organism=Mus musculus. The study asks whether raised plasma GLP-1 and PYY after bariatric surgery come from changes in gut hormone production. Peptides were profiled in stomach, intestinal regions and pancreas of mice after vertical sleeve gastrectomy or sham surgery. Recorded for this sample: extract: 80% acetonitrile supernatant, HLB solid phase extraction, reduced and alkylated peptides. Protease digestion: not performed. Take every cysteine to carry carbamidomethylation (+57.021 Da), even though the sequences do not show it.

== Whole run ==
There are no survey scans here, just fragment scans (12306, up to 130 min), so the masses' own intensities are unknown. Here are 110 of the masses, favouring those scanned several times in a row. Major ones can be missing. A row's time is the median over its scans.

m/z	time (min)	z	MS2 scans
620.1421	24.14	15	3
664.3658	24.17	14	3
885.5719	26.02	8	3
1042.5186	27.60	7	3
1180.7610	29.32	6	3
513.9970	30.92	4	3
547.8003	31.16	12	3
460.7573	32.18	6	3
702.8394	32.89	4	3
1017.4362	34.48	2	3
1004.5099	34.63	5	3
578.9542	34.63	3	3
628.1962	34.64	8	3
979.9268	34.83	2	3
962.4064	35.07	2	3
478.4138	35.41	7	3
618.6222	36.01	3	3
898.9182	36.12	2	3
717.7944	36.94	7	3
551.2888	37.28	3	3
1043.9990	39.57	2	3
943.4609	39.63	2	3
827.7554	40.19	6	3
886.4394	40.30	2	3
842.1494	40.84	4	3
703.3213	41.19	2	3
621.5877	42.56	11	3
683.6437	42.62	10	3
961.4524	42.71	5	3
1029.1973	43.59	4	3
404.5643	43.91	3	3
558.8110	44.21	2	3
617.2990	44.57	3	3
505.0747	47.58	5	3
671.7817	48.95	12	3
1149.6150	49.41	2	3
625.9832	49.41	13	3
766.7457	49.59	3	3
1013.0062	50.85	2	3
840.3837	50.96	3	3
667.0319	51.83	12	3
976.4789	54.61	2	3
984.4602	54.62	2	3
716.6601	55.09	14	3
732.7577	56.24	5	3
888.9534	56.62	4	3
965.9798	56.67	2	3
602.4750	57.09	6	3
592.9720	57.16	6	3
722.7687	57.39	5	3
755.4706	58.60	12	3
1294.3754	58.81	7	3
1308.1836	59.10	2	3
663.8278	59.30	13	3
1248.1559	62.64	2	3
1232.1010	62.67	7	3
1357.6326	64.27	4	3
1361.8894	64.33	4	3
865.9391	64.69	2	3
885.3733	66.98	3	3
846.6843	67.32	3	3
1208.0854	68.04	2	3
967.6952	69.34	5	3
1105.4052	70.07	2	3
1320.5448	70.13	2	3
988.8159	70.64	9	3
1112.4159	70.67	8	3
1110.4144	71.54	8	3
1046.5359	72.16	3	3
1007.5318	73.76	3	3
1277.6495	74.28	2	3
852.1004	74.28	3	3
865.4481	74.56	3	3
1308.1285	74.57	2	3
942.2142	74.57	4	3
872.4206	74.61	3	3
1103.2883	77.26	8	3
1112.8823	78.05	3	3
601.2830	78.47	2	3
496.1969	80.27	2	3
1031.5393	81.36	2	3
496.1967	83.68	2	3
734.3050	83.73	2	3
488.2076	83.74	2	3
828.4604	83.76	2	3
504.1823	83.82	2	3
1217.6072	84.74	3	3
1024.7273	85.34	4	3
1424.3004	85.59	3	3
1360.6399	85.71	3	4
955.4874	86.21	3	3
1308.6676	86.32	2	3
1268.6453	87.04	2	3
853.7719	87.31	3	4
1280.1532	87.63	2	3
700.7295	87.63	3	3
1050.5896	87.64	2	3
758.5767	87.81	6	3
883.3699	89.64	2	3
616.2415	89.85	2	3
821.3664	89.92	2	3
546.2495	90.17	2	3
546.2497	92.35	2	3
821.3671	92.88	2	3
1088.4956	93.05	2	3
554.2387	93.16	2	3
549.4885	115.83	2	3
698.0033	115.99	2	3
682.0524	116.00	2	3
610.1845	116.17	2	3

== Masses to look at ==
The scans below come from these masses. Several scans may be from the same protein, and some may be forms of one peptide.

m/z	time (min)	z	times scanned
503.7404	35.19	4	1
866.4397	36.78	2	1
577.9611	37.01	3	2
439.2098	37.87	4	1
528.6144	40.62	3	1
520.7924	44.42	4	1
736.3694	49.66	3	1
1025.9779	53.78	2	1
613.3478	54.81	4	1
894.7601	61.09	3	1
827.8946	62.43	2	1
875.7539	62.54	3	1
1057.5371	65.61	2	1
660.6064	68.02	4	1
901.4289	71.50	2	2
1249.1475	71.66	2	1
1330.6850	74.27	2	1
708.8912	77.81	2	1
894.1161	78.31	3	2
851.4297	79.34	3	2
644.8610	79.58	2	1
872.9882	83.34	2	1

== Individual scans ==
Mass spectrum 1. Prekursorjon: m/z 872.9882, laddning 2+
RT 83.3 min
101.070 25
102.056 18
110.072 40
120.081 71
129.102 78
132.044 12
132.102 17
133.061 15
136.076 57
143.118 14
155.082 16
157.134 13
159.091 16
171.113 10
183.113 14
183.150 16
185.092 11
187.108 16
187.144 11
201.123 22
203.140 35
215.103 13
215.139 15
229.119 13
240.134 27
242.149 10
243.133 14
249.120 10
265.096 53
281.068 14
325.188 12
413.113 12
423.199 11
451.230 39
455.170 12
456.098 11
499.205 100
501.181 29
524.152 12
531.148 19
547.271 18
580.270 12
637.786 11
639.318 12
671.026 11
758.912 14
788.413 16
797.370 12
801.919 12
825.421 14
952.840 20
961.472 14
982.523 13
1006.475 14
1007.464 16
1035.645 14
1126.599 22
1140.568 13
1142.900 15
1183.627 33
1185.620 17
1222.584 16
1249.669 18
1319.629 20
Interpretation: no peptide assigned

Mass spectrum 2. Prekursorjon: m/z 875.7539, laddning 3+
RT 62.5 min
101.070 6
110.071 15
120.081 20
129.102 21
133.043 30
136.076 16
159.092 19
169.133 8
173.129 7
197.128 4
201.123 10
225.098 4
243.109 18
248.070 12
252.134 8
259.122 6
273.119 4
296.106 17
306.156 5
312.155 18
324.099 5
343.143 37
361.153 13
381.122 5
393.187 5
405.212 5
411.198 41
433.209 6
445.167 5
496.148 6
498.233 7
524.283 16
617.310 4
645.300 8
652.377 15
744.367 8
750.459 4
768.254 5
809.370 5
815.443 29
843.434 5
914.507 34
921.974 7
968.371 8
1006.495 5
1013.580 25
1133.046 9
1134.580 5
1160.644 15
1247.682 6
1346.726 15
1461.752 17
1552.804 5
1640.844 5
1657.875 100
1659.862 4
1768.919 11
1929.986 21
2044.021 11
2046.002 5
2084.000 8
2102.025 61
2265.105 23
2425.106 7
Interpretation: LSCYGDSGQPVDWFVVYKLPAHS (confidence 99%)
From: Deoxyribonuclease-2-alpha (Dnase2, P56542)
Fragment annotation: Q immonium at 101.07, H immonium at 110.07, F immonium at 120.08, C(cam) immonium at 133.04, Y immonium at 136.08, W immonium at 159.09, int PV-CO at 169.13, a2 at 173.13, int PV at 197.13, b2 at 201.12, y2-H2O at 225.10, y2 at 243.11, int SC at 248.07, int SGQ at 273.12, int CY-CO at 296.11, int PAH at 306.16, int PVD at 312.16, int CY at 324.10, b3-H2O at 343.14, b3 at 361.15, int CYG at 381.12, y4-H2O at 393.19, y4 at 411.20, int CYGD at 496.15, int PVDW at 498.23, y5 at 524.28, int PVDWF at 645.30, y6 at 652.38, int PVDWFV at 744.37, y7 at 815.44, y8 at 914.51, y16 2+ at 921.97, b9 at 968.37, y9 at 1013.58, y20 2+ at 1133.05, y10 at 1160.64, y11 at 1346.73, y12 at 1461.75, y14-NH3 at 1640.84, y14 at 1657.88, y15-NH3 at 1768.92, y17 at 1929.99, y19-H2O at 2084.00, y19 at 2102.03, y20 at 2265.11, y21 at 2425.11

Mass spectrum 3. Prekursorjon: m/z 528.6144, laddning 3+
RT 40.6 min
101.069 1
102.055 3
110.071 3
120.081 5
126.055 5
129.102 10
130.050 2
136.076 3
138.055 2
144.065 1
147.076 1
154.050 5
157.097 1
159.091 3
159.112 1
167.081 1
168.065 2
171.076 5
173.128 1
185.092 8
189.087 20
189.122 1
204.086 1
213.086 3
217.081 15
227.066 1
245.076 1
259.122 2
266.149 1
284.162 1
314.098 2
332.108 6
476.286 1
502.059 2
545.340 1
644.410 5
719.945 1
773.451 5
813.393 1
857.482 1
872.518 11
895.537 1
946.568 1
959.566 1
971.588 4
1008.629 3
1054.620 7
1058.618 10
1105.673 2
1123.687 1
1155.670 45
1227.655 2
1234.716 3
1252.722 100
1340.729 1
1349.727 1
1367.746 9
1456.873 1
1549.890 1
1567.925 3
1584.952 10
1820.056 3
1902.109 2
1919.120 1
Interpretation: SEDPPSVVEVRKLE (confidence 99%)
From: Dipeptidyl peptidase 2 (Dpp7, Q9ET22)
Fragment annotation: E immonium at 102.06, y1-H2O at 130.05, int PS-CO at 157.10, int PS-H2O at 167.08, int PS at 185.09, a2 at 189.09, int DP at 213.09, b2 at 217.08, int ED-H2O at 227.07, int ED at 245.08, int PSV-H2O at 266.15, int PSV at 284.16, b3-H2O at 314.10, b3 at 332.11, y4 at 545.34, y5 at 644.41, y6 at 773.45, y7 at 872.52, y8 at 971.59, y9 at 1058.62, y10 at 1155.67, y11-H2O at 1234.72, y11 at 1252.72, y12 at 1367.75

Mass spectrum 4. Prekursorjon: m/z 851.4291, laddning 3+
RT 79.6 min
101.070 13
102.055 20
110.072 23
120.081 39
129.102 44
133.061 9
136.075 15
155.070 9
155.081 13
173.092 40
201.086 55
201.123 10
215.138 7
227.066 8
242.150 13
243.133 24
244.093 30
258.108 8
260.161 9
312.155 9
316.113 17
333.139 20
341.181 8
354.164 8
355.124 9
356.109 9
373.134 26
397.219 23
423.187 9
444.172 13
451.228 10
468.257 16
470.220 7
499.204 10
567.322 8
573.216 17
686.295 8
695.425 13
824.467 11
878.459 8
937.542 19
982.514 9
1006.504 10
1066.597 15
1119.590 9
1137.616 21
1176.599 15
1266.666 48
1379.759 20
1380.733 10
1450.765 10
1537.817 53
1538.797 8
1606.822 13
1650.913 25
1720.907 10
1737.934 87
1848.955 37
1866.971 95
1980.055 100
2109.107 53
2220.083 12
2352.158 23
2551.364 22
Interpretation: AEDQELESLSAIEAELEKVAHQL (confidence 99%)
From: Chromogranin-A (Chga, P26339)
Fragment annotation: Q immonium at 101.07, E immonium at 102.06, H immonium at 110.07, a2 at 173.09, b2 at 201.09, int SL at 201.12, y2-H2O at 242.15, y2-NH3 at 243.13, int DQ at 244.09, int QE at 258.11, y2 at 260.16, b3 at 316.11, int EDQ-H2O at 355.12, int EDQ at 373.13, y3 at 397.22, b4 at 444.17, y4-NH3 at 451.23, y4 at 468.26, y5 at 567.32, b5 at 573.22, b6 at 686.30, y6 at 695.43, y7 at 824.47, y8 at 937.54, y9 at 1066.60, y10 at 1137.62, y21 2+ at 1176.60, y11 at 1266.67, y12 at 1379.76, y13 at 1450.77, y14 at 1537.82, y15 at 1650.91, y16-NH3 at 1720.91, y16 at 1737.93, y17-H2O at 1848.96, y17 at 1866.97, y18 at 1980.06, y19 at 2109.11, y21 at 2352.16

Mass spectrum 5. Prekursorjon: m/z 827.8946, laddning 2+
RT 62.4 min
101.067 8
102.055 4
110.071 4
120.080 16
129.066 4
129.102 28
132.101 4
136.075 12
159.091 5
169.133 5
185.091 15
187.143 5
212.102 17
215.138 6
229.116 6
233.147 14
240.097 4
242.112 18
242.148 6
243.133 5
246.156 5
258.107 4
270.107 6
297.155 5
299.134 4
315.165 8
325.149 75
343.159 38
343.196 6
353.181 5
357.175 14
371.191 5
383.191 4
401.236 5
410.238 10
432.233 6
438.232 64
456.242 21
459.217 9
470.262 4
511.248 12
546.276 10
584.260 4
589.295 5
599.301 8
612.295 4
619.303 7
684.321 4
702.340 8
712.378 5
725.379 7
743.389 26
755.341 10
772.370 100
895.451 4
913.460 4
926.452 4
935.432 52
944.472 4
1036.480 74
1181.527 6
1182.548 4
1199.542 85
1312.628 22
Interpretation: (ac)-AAGTLYTYPENWRA (confidence 99%)
From: Elongation factor 1-gamma (Eef1g, Q9D8N0)
Fragment annotation: E immonium at 102.06, int AG at 129.07, Y immonium at 136.08, W immonium at 159.09, b2 at 185.09, int TL-CO at 187.14, int TL at 215.14, b3 at 242.11, y2 at 246.16, a4 at 315.17, b4-H2O at 325.15, b4 at 343.16, int AGTL at 343.20, y3 at 432.23, b5-H2O at 438.23, b5 at 456.24, y7-H2O 2+ at 459.22, y4 at 546.28, b6 at 619.30, b7-H2O at 702.34, y6-NH3 at 755.34, y6 at 772.37, y7 at 935.43, y8 at 1036.48, y9-H2O at 1181.53, y9 at 1199.54, y10 at 1312.63

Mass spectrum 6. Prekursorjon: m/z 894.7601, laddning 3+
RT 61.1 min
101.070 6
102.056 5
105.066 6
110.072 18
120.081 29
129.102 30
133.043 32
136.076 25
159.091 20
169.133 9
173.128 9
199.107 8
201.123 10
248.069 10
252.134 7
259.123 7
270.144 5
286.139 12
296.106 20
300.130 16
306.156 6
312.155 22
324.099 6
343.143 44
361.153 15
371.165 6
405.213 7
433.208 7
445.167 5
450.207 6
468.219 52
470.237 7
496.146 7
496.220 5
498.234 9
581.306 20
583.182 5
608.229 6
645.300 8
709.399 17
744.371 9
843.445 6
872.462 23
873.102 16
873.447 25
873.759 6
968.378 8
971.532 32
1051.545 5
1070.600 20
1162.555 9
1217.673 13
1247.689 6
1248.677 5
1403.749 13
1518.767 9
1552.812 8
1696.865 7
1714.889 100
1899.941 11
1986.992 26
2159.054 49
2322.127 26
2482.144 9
Relative to scan 2, this peptide measures about 57.02 Da heavier. Shared peaks include that scan's b2, b3 and b9. Shifted by that mass: that scan's y2 to 300.13 (y3 here), y4 to 468.22 (y5 here), y5 to 581.31 (y6 here), y6 to 709.40 (y7 here), y7 to 872.46 (y8 here).
Interpretation: LSCYGDSGQPVDWFVVYKLPAHSG (confidence 99%)
From: Deoxyribonuclease-2-alpha (Dnase2, P56542)
Fragment annotation: Q immonium at 101.07, H immonium at 110.07, F immonium at 120.08, C(cam) immonium at 133.04, Y immonium at 136.08, W immonium at 159.09, a2 at 173.13, b2 at 201.12, int SC at 248.07, int CY-CO at 296.11, y3 at 300.13, int PAH at 306.16, int PVD at 312.16, int CY at 324.10, b3-H2O at 343.14, b3 at 361.15, y4 at 371.17, y5-H2O at 450.21, y5 at 468.22, int CYGD at 496.15, int PVDW at 498.23, y6 at 581.31, int PVDWF at 645.30, y7 at 709.40, int PVDWFV at 744.37, y8 at 872.46, b9 at 968.38, y9 at 971.53, y10 at 1070.60, y11 at 1217.67, y12 at 1403.75, y13 at 1518.77, y15-H2O at 1696.87, y15 at 1714.89, y18 at 1986.99, y20 at 2159.05, y21 at 2322.13, y22 at 2482.14

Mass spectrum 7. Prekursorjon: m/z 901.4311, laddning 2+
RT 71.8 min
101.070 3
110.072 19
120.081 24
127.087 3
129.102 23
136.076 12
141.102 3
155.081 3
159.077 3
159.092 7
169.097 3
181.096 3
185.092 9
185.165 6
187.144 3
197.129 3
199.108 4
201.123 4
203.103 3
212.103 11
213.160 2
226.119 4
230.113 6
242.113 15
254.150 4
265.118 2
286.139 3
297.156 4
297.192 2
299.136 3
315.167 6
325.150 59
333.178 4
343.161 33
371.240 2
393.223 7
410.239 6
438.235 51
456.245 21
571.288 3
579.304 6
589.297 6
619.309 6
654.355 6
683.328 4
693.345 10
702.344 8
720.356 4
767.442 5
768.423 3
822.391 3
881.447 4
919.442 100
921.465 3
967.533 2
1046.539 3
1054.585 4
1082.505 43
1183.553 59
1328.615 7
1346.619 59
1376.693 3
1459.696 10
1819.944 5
Compared with scan 5, this peptide measures about 147.07 Da heavier. Recurring here: scan 5's b2, b3, b4, b5 and b6. Moved by the same mass: scan 5's y2 to 393.22 (y3 here), y3 to 579.30 (y4 here), y4 to 693.35 (y5 here), y6 to 919.44 (y7 here), y7 to 1082.51 (y8 here).
Interpretation: (ac)-AAGTLYTYPENWRAF (confidence 99%)
From: Elongation factor 1-gamma (Eef1g, Q9D8N0)
Fragment annotation: F immonium at 120.08, Y immonium at 136.08, int GT at 159.08, W immonium at 159.09, b2 at 185.09, int AGT-H2O at 212.10, int AGT at 230.11, b3 at 242.11, int YT at 265.12, a4 at 315.17, b4-H2O at 325.15, b4 at 343.16, y3 at 393.22, b5-H2O at 438.24, b5 at 456.25, y4 at 579.30, b6 at 619.31, int PENWR at 683.33, y5 at 693.35, b7-H2O at 702.34, b7 at 720.36, y6 at 822.39, y7 at 919.44, y8 at 1082.51, y9 at 1183.55, y10-H2O at 1328.62, y10 at 1346.62, y11 at 1459.70

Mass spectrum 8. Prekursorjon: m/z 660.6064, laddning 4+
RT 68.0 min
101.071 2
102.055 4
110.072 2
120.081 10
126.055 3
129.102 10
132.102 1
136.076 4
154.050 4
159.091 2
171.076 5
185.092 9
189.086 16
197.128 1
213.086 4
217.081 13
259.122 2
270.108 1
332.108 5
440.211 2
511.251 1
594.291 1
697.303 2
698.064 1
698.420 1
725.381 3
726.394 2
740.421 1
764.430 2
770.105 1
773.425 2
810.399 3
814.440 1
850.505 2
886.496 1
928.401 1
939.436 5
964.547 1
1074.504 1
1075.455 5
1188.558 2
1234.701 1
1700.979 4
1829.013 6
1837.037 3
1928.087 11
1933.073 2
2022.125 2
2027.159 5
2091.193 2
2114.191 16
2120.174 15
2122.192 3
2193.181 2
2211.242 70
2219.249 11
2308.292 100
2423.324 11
Against scan 3, the neutral mass is about 1055.58 Da heavier. The peaks in common include that scan's b2 and b3. Moved by the same mass: scan 3's y6 to 1829.01 (y15 here), y7 to 1928.09 (y16 here), y8 to 2027.16 (y17 here), y9 to 2114.19 (y18 here), y10 to 2211.24 (y19 here).
Interpretation: SEDPPSVVEVRKLESTLIREWVA (confidence 90%)
From: Dipeptidyl peptidase 2 (Dpp7, Q9ET22)
Fragment annotation: E immonium at 102.06, W immonium at 159.09, int PS at 185.09, a2 at 189.09, int DP at 213.09, b2 at 217.08, b3 at 332.11, y20 3+ at 770.11, y6 at 773.43, y16 2+ at 964.55, y15 at 1829.01, y16 at 1928.09, y17 at 2027.16, y18 at 2114.19, y19 at 2211.24, y20 at 2308.29, y21 at 2423.32

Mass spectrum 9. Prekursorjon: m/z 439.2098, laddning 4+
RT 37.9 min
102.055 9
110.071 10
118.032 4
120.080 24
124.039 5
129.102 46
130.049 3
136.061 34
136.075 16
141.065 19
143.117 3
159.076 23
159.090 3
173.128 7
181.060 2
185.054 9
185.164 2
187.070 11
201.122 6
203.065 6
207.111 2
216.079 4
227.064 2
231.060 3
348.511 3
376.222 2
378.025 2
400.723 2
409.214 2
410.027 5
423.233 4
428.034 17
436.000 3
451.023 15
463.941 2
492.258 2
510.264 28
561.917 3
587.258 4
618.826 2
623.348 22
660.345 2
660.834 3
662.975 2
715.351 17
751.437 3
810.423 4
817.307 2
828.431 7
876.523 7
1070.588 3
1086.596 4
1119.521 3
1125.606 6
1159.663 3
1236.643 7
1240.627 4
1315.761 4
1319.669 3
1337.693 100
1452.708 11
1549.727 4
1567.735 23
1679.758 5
Interpretation: GEDDPDRSMKLSFRT (confidence 99%)
From: Chromogranin-A (Chga, P26339)
Fragment annotation: y1-H2O at 102.06, F immonium at 120.08, a2 at 159.08, int LS-CO at 173.13, b2 at 187.07, int LS at 201.12, int DD-CO at 203.07, int DD at 231.06, y6 2+ at 376.22, y3 at 423.23, y4-H2O at 492.26, y4 at 510.26, int PDRSM at 587.26, y5 at 623.35, y11-H2O 2+ at 660.35, y11-NH3 2+ at 660.83, int PDRSMK at 715.35, y6 at 751.44, y9 at 1125.61, y10 at 1240.63, y11-H2O at 1319.67, y11 at 1337.69, y12 at 1452.71, y13-H2O at 1549.73, y13 at 1567.74, y14-NH3 at 1679.76

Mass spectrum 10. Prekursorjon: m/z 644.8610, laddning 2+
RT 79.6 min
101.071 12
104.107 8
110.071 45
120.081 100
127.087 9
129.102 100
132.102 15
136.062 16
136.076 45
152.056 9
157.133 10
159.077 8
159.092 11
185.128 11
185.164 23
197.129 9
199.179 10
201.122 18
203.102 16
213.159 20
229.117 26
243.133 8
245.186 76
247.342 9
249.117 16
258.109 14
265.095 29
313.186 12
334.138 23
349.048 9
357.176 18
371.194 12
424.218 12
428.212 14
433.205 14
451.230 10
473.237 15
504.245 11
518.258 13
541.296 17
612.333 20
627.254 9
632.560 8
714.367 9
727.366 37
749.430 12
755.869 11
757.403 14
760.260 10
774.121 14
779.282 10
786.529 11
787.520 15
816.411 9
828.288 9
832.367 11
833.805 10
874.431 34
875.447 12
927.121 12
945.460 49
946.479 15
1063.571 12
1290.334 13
Interpretation: VEQALADFAVLL (confidence 99%)
From: Dipeptidyl peptidase 2 (Dpp7, Q9ET22)
Fragment annotation: Q immonium at 101.07, F immonium at 120.08, y1 at 132.10, a2 at 201.12, b2 at 229.12, y2 at 245.19, int QAL at 313.19, int ADF at 334.14, b3 at 357.18, int ALAD at 371.19, b4 at 428.21, int DFAV at 433.21, b5 at 541.30, b6 at 612.33, b7 at 727.37, b8 at 874.43, b9 at 945.46

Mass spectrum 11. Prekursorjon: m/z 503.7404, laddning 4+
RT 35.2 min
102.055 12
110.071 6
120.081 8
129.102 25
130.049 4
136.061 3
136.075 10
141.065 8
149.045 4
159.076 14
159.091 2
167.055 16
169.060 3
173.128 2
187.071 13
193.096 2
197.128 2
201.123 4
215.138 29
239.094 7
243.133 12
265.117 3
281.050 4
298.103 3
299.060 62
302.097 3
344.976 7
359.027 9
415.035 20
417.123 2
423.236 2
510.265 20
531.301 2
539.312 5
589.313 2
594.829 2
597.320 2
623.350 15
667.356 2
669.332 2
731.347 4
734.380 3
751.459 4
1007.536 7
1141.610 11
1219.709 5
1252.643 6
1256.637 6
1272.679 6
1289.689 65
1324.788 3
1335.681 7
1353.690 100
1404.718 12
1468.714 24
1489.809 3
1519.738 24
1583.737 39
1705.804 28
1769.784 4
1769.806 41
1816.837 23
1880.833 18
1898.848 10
Compared with scan 9, this peptide measures about 258.12 Da heavier. Recurring here: that scan's y3, y4 and y5.
Interpretation: LEGEDDPDRSM(ox)KLSFRT (confidence 99%)
From: Chromogranin-A (Chga, P26339)
Fragment annotation: y1-H2O at 102.06, F immonium at 120.08, int EG-CO at 159.08, int EG-H2O at 169.06, int LS-CO at 173.13, int EG at 187.07, int LS at 201.12, a2 at 215.14, b2 at 243.13, int GED at 302.10, int GEDD at 417.12, y3 at 423.24, y4 at 510.27, y5 at 623.35, int PDRSM(ox)K at 731.35, y9 at 1141.61, y10 at 1256.64, y11-CH4SO at 1289.69, y11-H2O at 1335.68, y11 at 1353.69, y12-CH4SO at 1404.72, y12 at 1468.71, y13-CH4SO at 1519.74, y13 at 1583.74, y15-CH4SO at 1705.80, y15 at 1769.81, y16-H2O at 1880.83, y16 at 1898.85

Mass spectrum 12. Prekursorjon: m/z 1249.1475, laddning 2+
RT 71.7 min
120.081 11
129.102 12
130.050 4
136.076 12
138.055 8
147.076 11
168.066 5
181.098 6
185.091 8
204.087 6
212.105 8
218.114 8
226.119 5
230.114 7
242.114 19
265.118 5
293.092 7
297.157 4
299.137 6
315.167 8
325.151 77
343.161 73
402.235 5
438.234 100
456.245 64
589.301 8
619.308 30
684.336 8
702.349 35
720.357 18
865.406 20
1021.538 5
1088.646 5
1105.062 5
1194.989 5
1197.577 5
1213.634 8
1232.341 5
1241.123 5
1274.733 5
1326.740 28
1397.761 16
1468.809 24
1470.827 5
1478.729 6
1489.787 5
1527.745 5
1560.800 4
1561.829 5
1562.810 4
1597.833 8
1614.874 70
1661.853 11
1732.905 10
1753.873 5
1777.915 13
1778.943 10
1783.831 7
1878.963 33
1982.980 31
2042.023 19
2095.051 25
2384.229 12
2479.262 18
Against scan 7, the neutral mass is about 695.43 Da heavier. Recurring here: scan 7's b2, b3, b4, b5, b6 and b7. Moved by the same mass: that scan's y3 to 1088.65 (y10 here), y4 to 1274.73 (y11 here), y7 to 1614.87 (y14 here), y8 to 1777.92 (y15 here), y9 to 1878.96 (y16 here).
Interpretation: (ac)-AAGTLYTYPENWRAFKALIAAQ (confidence 99%)
From: Elongation factor 1-gamma (Eef1g, Q9D8N0)
Fragment annotation: F immonium at 120.08, y1-NH3 at 130.05, Y immonium at 136.08, y1 at 147.08, b2 at 185.09, int AGT-H2O at 212.11, y2 at 218.11, int AGT at 230.11, b3 at 242.11, int YT at 265.12, a4 at 315.17, b4-H2O at 325.15, b4 at 343.16, y4 at 402.24, b5-H2O at 438.23, b5 at 456.25, b6 at 619.31, b7-H2O at 702.35, b7 at 720.36, b8-H2O at 865.41, y17 2+ at 1021.54, y10 at 1088.65, b19 2+ at 1105.06, y11 at 1274.73, y14-NH3 at 1597.83, y14 at 1614.87, y15 at 1777.92, b15 at 1783.83, y16 at 1878.96, b17 at 1982.98, y17 at 2042.02, y21 at 2384.23

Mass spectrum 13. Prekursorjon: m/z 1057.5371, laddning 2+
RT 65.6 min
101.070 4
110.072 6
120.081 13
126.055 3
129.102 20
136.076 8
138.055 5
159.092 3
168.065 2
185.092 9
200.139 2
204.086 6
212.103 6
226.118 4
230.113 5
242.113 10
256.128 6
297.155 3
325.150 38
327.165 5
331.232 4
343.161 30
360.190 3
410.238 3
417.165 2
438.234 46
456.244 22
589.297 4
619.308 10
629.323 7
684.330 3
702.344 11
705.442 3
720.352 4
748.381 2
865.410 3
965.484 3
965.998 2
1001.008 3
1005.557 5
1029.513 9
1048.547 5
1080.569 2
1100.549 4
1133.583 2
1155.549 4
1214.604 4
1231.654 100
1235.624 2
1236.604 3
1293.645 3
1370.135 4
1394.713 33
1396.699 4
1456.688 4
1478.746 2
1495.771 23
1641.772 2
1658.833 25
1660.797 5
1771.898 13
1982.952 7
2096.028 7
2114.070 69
Against scan 7, the neutral mass is about 312.21 Da heavier. Shared peaks include that scan's b2, b3, b4, b5, b6 and b7. Moved by the same mass: that scan's y3 to 705.44 (y6 here), y5 to 1005.56 (y8 here), y7 to 1231.65 (y10 here), y8 to 1394.71 (y11 here), y9 to 1495.77 (y12 here).
Interpretation: (ac)-AAGTLYTYPENWRAFKAL (confidence 99%)
From: Elongation factor 1-gamma (Eef1g, Q9D8N0)
Fragment annotation: F immonium at 120.08, Y immonium at 136.08, W immonium at 159.09, b2 at 185.09, int KA at 200.14, int AGT-H2O at 212.10, int AGT at 230.11, b3 at 242.11, b4-H2O at 325.15, y3 at 331.23, b4 at 343.16, b5-H2O at 438.23, b5 at 456.24, b6 at 619.31, b7-H2O at 702.34, y6 at 705.44, b7 at 720.35, y12 2+ at 748.38, b8-H2O at 865.41, y16 2+ at 965.48, y17 2+ at 1001.01, y8 at 1005.56, p-H2O 2+ at 1048.55, y10 at 1231.65, y11 at 1394.71, y12-NH3 at 1478.75, y12 at 1495.77, y13 at 1658.83, y14 at 1771.90, b17 at 1982.95, p at 2114.07

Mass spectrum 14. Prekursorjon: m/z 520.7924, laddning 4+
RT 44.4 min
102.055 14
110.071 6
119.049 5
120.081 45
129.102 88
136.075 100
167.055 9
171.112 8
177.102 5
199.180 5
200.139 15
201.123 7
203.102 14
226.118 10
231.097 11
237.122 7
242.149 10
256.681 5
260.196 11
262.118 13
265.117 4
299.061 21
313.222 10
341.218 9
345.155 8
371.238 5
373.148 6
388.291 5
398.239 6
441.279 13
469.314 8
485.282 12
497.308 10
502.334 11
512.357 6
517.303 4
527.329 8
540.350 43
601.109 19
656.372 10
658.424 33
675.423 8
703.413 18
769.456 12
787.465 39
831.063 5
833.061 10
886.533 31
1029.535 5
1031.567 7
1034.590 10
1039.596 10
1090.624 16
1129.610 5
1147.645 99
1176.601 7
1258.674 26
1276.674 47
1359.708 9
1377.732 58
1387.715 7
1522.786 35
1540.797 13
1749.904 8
Interpretation: AKLGAVYTEGGFVEGVNKKL (confidence 99%)
From: Bile salt-activated lipase (Cel, Q64285)
Fragment annotation: E immonium at 102.06, F immonium at 120.08, Y immonium at 136.08, int LG at 171.11, b2 at 200.14, int TE-CO at 203.10, int TE at 231.10, int YT-CO at 237.12, int LGA at 242.15, y2 at 260.20, int GGF at 262.12, int YT at 265.12, b3 at 313.22, int LGAV at 341.22, int NKK at 371.24, y3 at 388.29, b5 at 441.28, y4 at 502.33, a6 at 512.36, y9 2+ at 517.30, b6 at 540.35, y6 at 658.42, b7 at 703.41, y7-H2O at 769.46, y7 at 787.47, y8 at 886.53, b11-H2O at 1029.54, y10 at 1090.62, y11 at 1147.65, b12-H2O at 1176.60, y12-H2O at 1258.67, y12 at 1276.67, y13 at 1377.73, y14-H2O at 1522.79, y14 at 1540.80, y17-H2O at 1749.90

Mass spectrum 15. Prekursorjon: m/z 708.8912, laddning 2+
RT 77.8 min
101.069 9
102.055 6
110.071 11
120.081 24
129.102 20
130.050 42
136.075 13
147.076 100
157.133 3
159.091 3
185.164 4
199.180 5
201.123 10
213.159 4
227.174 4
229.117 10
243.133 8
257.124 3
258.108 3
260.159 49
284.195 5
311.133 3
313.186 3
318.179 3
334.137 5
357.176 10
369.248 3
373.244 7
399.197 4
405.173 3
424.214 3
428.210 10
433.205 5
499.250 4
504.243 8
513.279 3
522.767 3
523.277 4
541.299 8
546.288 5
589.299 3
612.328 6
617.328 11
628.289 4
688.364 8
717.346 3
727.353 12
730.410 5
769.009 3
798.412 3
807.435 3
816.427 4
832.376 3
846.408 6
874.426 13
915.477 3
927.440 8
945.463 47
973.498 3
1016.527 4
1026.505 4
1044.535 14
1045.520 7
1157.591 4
Compared with scan 10, the neutral mass is about 128.06 Da heavier. The peaks in common include that scan's b2, b3, b4, b5, b6, b7, b8 and b9. Moved by the same mass: that scan's y1 to 260.16 (y2 here), y2 to 373.24 (y3 here).
Interpretation: VEQALADFAVLLQ (confidence 99%)
From: Dipeptidyl peptidase 2 (Dpp7, Q9ET22)
Fragment annotation: Q immonium at 101.07, E immonium at 102.06, F immonium at 120.08, y1-NH3 at 130.05, y1 at 147.08, int VL-CO at 185.16, int LL-CO at 199.18, a2 at 201.12, int VL at 213.16, int LL at 227.17, b2 at 229.12, y2-NH3 at 243.13, int EQ at 258.11, y2 at 260.16, int AVL at 284.20, int QAL at 313.19, int FAV at 318.18, int ADF at 334.14, b3 at 357.18, y3 at 373.24, int ADFA at 405.17, b4 at 428.21, int DFAV at 433.21, b5-H2O at 523.28, b5 at 541.30, b6 at 612.33, b7 at 727.35, b8 at 874.43, b9-H2O at 927.44, b9 at 945.46, b10 at 1044.54

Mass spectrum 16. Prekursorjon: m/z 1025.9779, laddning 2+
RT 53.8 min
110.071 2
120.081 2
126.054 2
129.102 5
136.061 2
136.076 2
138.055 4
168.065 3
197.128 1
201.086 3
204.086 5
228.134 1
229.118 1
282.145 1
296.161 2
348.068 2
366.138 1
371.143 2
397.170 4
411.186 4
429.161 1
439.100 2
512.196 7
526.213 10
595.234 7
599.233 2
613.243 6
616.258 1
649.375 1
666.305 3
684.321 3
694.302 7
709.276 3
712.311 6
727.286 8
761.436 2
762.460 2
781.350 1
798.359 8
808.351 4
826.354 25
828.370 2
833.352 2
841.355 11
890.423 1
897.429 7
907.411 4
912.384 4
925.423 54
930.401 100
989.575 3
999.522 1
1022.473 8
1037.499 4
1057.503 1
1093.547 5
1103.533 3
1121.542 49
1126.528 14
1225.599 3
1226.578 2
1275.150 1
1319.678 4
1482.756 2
Interpretation: PPSDDSQVVPVPPTDDSVEA (confidence 99%)
From: Bile salt-activated lipase (Cel, Q64285)
Fragment annotation: int VP at 197.13, y2-H2O at 201.09, int QV at 228.13, int VE at 229.12, b3 at 282.15, int PPT at 296.16, b4 at 397.17, int PPTD at 411.19, int PTDD at 429.16, b5 at 512.20, int PPTDD at 526.21, b6 at 599.23, int PPTDDS at 613.24, b7-H2O at 709.28, b7 at 727.29, a8 at 798.36, b8-H2O at 808.35, b8 at 826.35, y8 at 833.35, a9 at 897.43, b9-H2O at 907.41, y9-H2O at 912.38, b9 at 925.42, y9 at 930.40, b10 at 1022.47, a11 at 1093.55, b11-H2O at 1103.53, b11 at 1121.54, y11 at 1126.53, y12 at 1225.60

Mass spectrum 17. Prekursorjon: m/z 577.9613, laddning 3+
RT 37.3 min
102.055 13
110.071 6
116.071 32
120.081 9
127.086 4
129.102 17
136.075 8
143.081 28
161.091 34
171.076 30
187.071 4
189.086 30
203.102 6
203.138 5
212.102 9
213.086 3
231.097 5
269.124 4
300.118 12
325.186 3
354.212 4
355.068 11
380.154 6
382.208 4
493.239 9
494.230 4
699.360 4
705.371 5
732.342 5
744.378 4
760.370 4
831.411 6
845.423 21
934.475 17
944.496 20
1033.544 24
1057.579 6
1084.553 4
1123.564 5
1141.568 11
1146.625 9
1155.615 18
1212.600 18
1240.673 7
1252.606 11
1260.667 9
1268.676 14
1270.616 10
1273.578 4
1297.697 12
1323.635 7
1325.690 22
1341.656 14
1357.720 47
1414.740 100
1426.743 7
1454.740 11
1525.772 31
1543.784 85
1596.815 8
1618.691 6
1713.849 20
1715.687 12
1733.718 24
Interpretation: STEGPNLVTRCKDALA (confidence 99%)
From: Albumin (Alb, P07724)
Fragment annotation: E immonium at 102.06, a2 at 161.09, b2-H2O at 171.08, int EG at 187.07, b2 at 189.09, int TE-CO at 203.10, y2 at 203.14, int PN at 212.10, int TE-H2O at 213.09, int TE at 231.10, int GPN at 269.12, b3-H2O at 300.12, int PNL at 325.19, int GPNL at 382.21, y13-NH3 2+ at 699.36, y8 at 934.48, y9 at 1033.54, y10 at 1146.63, y11 at 1260.67, y12 at 1357.72, y13 at 1414.74, y14-H2O at 1525.77, y14 at 1543.78

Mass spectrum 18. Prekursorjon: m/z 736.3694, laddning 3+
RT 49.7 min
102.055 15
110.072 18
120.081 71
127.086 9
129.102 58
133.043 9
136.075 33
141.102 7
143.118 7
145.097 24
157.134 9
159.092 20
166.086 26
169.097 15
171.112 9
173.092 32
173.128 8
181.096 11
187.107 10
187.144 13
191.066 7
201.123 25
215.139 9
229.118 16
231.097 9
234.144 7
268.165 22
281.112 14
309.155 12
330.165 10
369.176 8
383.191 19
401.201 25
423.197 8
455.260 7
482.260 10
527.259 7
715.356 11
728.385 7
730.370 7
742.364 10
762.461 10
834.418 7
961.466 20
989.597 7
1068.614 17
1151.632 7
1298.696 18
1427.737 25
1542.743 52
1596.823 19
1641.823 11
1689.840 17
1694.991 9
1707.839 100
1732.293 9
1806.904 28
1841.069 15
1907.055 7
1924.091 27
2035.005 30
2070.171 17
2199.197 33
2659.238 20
Interpretation: ATIDVPAVDKTKQTVTEEDF (confidence 90%)
From: Bile salt-activated lipase (Cel, Q64285)
Fragment annotation: E immonium at 102.06, F immonium at 120.08, a2 at 145.10, y1 at 166.09, b2 at 173.09, b3-H2O at 268.17, y2 at 281.11, int TID at 330.17, b4-H2O at 383.19, b4 at 401.20, b5-H2O at 482.26, p-H2O 3+ at 730.37, y17 2+ at 961.47, y15-H2O at 1689.84, y15 at 1707.84, y16 at 1806.90, y18 at 2035.01

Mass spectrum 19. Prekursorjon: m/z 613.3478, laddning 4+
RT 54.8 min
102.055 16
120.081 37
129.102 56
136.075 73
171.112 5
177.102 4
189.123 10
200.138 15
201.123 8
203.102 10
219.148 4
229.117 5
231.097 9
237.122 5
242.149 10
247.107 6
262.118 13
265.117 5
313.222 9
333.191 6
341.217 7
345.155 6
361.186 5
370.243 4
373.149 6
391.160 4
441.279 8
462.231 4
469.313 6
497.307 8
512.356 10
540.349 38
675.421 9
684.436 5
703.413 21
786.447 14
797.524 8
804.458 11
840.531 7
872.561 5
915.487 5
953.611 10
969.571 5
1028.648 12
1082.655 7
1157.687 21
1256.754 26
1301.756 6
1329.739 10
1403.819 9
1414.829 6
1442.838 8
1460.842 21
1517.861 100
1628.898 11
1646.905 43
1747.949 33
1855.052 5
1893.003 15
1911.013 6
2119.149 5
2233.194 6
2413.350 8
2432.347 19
Compared with scan 14, the neutral mass is about 370.22 Da heavier. The peaks in common include that scan's b2, b3, b5, b6 and b7. Moved by the same mass: that scan's y4 to 872.56 (y8 here), y6 to 1028.65 (y10 here), y7 to 1157.69 (y11 here), y8 to 1256.75 (y12 here), y10 to 1460.84 (y14 here).
Interpretation: AKLGAVYTEGGFVEGVNKKLSLLG (confidence 99%)
From: Bile salt-activated lipase (Cel, Q64285)
Fragment annotation: E immonium at 102.06, F immonium at 120.08, Y immonium at 136.08, y2-H2O at 171.11, y2 at 189.12, b2 at 200.14, int LS at 201.12, int TE-CO at 203.10, int VE at 229.12, int TE at 231.10, int YT-CO at 237.12, int LGA at 242.15, int YT-H2O at 247.11, int GGF at 262.12, int YT at 265.12, b3 at 313.22, int LGAV at 341.22, int GGFV at 361.19, b4 at 370.24, int EGGF at 391.16, b5 at 441.28, a6 at 512.36, b6 at 540.35, a7 at 675.42, b7 at 703.41, b8-H2O at 786.45, b8 at 804.46, y8 at 872.56, b9-H2O at 915.49, y9-H2O at 953.61, y10 at 1028.65, y11 at 1157.69, y12 at 1256.75, y13 at 1403.82, y14-H2O at 1442.84, y14 at 1460.84, y15 at 1517.86, y16-H2O at 1628.90, y16 at 1646.91, y17 at 1747.95, y18-H2O at 1893.00, y18 at 1911.01, y22-H2O at 2233.19

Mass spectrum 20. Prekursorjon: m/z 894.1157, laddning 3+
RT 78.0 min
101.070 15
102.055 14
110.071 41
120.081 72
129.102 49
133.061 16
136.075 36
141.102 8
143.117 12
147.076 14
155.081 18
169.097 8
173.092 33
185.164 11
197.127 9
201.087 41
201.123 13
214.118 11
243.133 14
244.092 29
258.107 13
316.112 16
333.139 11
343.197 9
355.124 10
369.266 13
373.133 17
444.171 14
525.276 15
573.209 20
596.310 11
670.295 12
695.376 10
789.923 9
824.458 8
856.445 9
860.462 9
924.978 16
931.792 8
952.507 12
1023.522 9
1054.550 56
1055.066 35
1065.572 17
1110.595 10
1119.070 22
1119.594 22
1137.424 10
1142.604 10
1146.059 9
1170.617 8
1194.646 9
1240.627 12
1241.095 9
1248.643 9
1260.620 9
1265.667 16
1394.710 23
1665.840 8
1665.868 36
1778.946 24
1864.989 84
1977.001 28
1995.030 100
Relative to scan 4, the neutral mass is about 128.06 Da heavier. Shared peaks include scan 4's b2, b3, b4 and b5. Shifted by that mass: that scan's y3 to 525.28 (y4 here), y4 to 596.31 (y5 here), y5 to 695.38 (y6 here), y7 to 952.51 (y8 here), y9 to 1194.65 (y10 here).
Interpretation: AEDQELESLSAIEAELEKVAHQLQ (confidence 99%)
From: Chromogranin-A (Chga, P26339)
Fragment annotation: Q immonium at 101.07, E immonium at 102.06, H immonium at 110.07, y1 at 147.08, a2 at 173.09, b2 at 201.09, int SL at 201.12, y2-NH3 at 243.13, int DQ at 244.09, int QE at 258.11, b3 at 316.11, int EDQ-H2O at 355.12, int EDQ at 373.13, b4 at 444.17, y4 at 525.28, b5 at 573.21, y5 at 596.31, y6 at 695.38, y14 2+ at 789.92, y17-NH3 2+ at 924.98, y8 at 952.51, y19 2+ at 1054.55, y20-NH3 2+ at 1110.60, y20 2+ at 1119.07, y10 at 1194.65, y22 2+ at 1240.63, y11-NH3 at 1248.64, y11 at 1265.67, y12 at 1394.71, y15 at 1665.87, y16 at 1778.95, y18-H2O at 1977.00, y18 at 1995.03

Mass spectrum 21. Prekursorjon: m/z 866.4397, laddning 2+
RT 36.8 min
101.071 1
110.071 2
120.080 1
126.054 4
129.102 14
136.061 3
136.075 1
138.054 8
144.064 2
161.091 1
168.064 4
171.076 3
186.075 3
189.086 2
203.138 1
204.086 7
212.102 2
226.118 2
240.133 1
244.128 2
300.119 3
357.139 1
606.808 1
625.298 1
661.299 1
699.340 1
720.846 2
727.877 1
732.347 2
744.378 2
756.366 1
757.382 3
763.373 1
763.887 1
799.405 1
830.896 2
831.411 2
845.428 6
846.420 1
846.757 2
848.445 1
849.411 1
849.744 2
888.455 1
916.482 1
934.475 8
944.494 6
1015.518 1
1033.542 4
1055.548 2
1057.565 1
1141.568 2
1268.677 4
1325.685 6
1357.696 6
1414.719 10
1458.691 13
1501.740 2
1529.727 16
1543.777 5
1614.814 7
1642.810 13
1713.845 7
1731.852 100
Same neutral mass as scan 17, in a different charge state. The peaks in common include that scan's b2, y2, y8, y9 and y14.
Interpretation: STEGPNLVTRCKDALA (confidence 90%)
From: Albumin (Alb, P07724)
Fragment annotation: a2 at 161.09, b2-H2O at 171.08, b2 at 189.09, y2 at 203.14, b3-H2O at 300.12, b4-H2O at 357.14, b13-H2O 2+ at 720.85, b14-H2O 2+ at 756.37, y14-NH3 2+ at 763.89, y8 at 934.48, y9-H2O at 1015.52, y9 at 1033.54, b10 at 1055.55, b13 at 1458.69, a14 at 1501.74, b14 at 1529.73, y14 at 1543.78, a15 at 1614.81, b15 at 1642.81, p at 1731.85

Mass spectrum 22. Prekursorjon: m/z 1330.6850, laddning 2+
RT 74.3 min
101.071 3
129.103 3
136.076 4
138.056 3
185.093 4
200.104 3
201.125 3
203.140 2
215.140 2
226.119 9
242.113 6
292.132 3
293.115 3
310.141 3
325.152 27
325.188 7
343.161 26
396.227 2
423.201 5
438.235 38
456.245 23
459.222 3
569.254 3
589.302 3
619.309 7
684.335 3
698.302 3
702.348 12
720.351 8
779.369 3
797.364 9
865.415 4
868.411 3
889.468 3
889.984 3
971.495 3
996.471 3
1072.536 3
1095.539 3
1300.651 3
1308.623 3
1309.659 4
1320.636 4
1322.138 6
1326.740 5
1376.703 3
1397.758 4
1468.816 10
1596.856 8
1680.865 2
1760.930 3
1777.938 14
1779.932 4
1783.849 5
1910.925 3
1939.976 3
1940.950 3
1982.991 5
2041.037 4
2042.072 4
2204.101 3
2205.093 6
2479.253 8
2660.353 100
Against scan 12, this peptide measures about 163.07 Da heavier. The peaks in common include that scan's b2, b3, b4, b5, b6, b7, b15 and b17. Shifted by that mass: that scan's y14 to 1777.94 (y15 here), y16 to 2042.07 (y17 here), y17 to 2205.09 (y18 here).
Interpretation: (ac)-AAGTLYTYPENWRAFKALIAAQY (confidence 99%)
From: Elongation factor 1-gamma (Eef1g, Q9D8N0)
Fragment annotation: Q immonium at 101.07, Y immonium at 136.08, b2 at 185.09, int AQ at 200.10, int TL at 215.14, b3 at 242.11, y2-NH3 at 293.12, y2 at 310.14, b4-H2O at 325.15, b4 at 343.16, b5-H2O at 438.24, b5 at 456.25, b6 at 619.31, b7-H2O at 702.35, b7 at 720.35, b8-H2O at 865.42, y15 2+ at 889.47, y14 at 1680.87, y15-NH3 at 1760.93, y15 at 1777.94, b15 at 1783.85, b17 at 1982.99, y17 at 2042.07, y18 at 2205.09, b22 at 2479.25, p at 2660.35

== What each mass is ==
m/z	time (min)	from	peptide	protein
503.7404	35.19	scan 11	LEGEDDPDRSM(ox)KLSFRT	Chga
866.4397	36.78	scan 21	STEGPNLVTRCKDALA	Alb
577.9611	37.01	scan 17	STEGPNLVTRCKDALA	Alb
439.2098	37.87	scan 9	GEDDPDRSMKLSFRT	Chga
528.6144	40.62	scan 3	SEDPPSVVEVRKLE	Dpp7
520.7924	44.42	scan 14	AKLGAVYTEGGFVEGVNKKL	Cel
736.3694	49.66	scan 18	ATIDVPAVDKTKQTVTEEDF	Cel
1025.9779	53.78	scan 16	PPSDDSQVVPVPPTDDSVEA	Cel
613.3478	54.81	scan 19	AKLGAVYTEGGFVEGVNKKLSLLG	Cel
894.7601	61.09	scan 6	LSCYGDSGQPVDWFVVYKLPAHSG	Dnase2
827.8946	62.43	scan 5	(ac)-AAGTLYTYPENWRA	Eef1g
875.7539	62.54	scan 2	LSCYGDSGQPVDWFVVYKLPAHS	Dnase2
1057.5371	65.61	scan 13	(ac)-AAGTLYTYPENWRAFKAL	Eef1g
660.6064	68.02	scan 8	SEDPPSVVEVRKLESTLIREWVA	Dpp7
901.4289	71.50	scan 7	(ac)-AAGTLYTYPENWRAF	Eef1g
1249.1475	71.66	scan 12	(ac)-AAGTLYTYPENWRAFKALIAAQ	Eef1g
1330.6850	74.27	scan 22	(ac)-AAGTLYTYPENWRAFKALIAAQY	Eef1g
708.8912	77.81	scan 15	VEQALADFAVLLQ	Dpp7
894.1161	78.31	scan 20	AEDQELESLSAIEAELEKVAHQLQ	Chga
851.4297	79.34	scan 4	AEDQELESLSAIEAELEKVAHQL	Chga
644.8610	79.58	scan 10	VEQALADFAVLL	Dpp7
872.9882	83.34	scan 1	unknown	-

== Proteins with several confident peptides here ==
- Scans 2 and 6: 2 peptides of Deoxyribonuclease-2-alpha (Dnase2, P56542). These scans cover residues 20-43 of its 353 residues.
- Scans 3, 8, 10 and 15: 4 peptides of Dipeptidyl peptidase 2 (Dpp7, Q9ET22). These scans cover residues 141-153 and 462-484 of its 506 residues.
- Scans 4, 9, 11 and 20: 4 peptides of Chromogranin-A (Chga, P26339). These scans cover residues 374-390 and 435-458 of its 463 residues.
- Scans 5, 7, 12, 13 and 22: 5 peptides of Elongation factor 1-gamma (Eef1g, Q9D8N0). These scans cover residues 2-24 of its 437 residues.
- Scans 14, 16, 18 and 19: 4 peptides of Bile salt-activated lipase (Cel, Q64285). These scans cover residues 21-44, 345-364 and 572-591 of its 599 residues.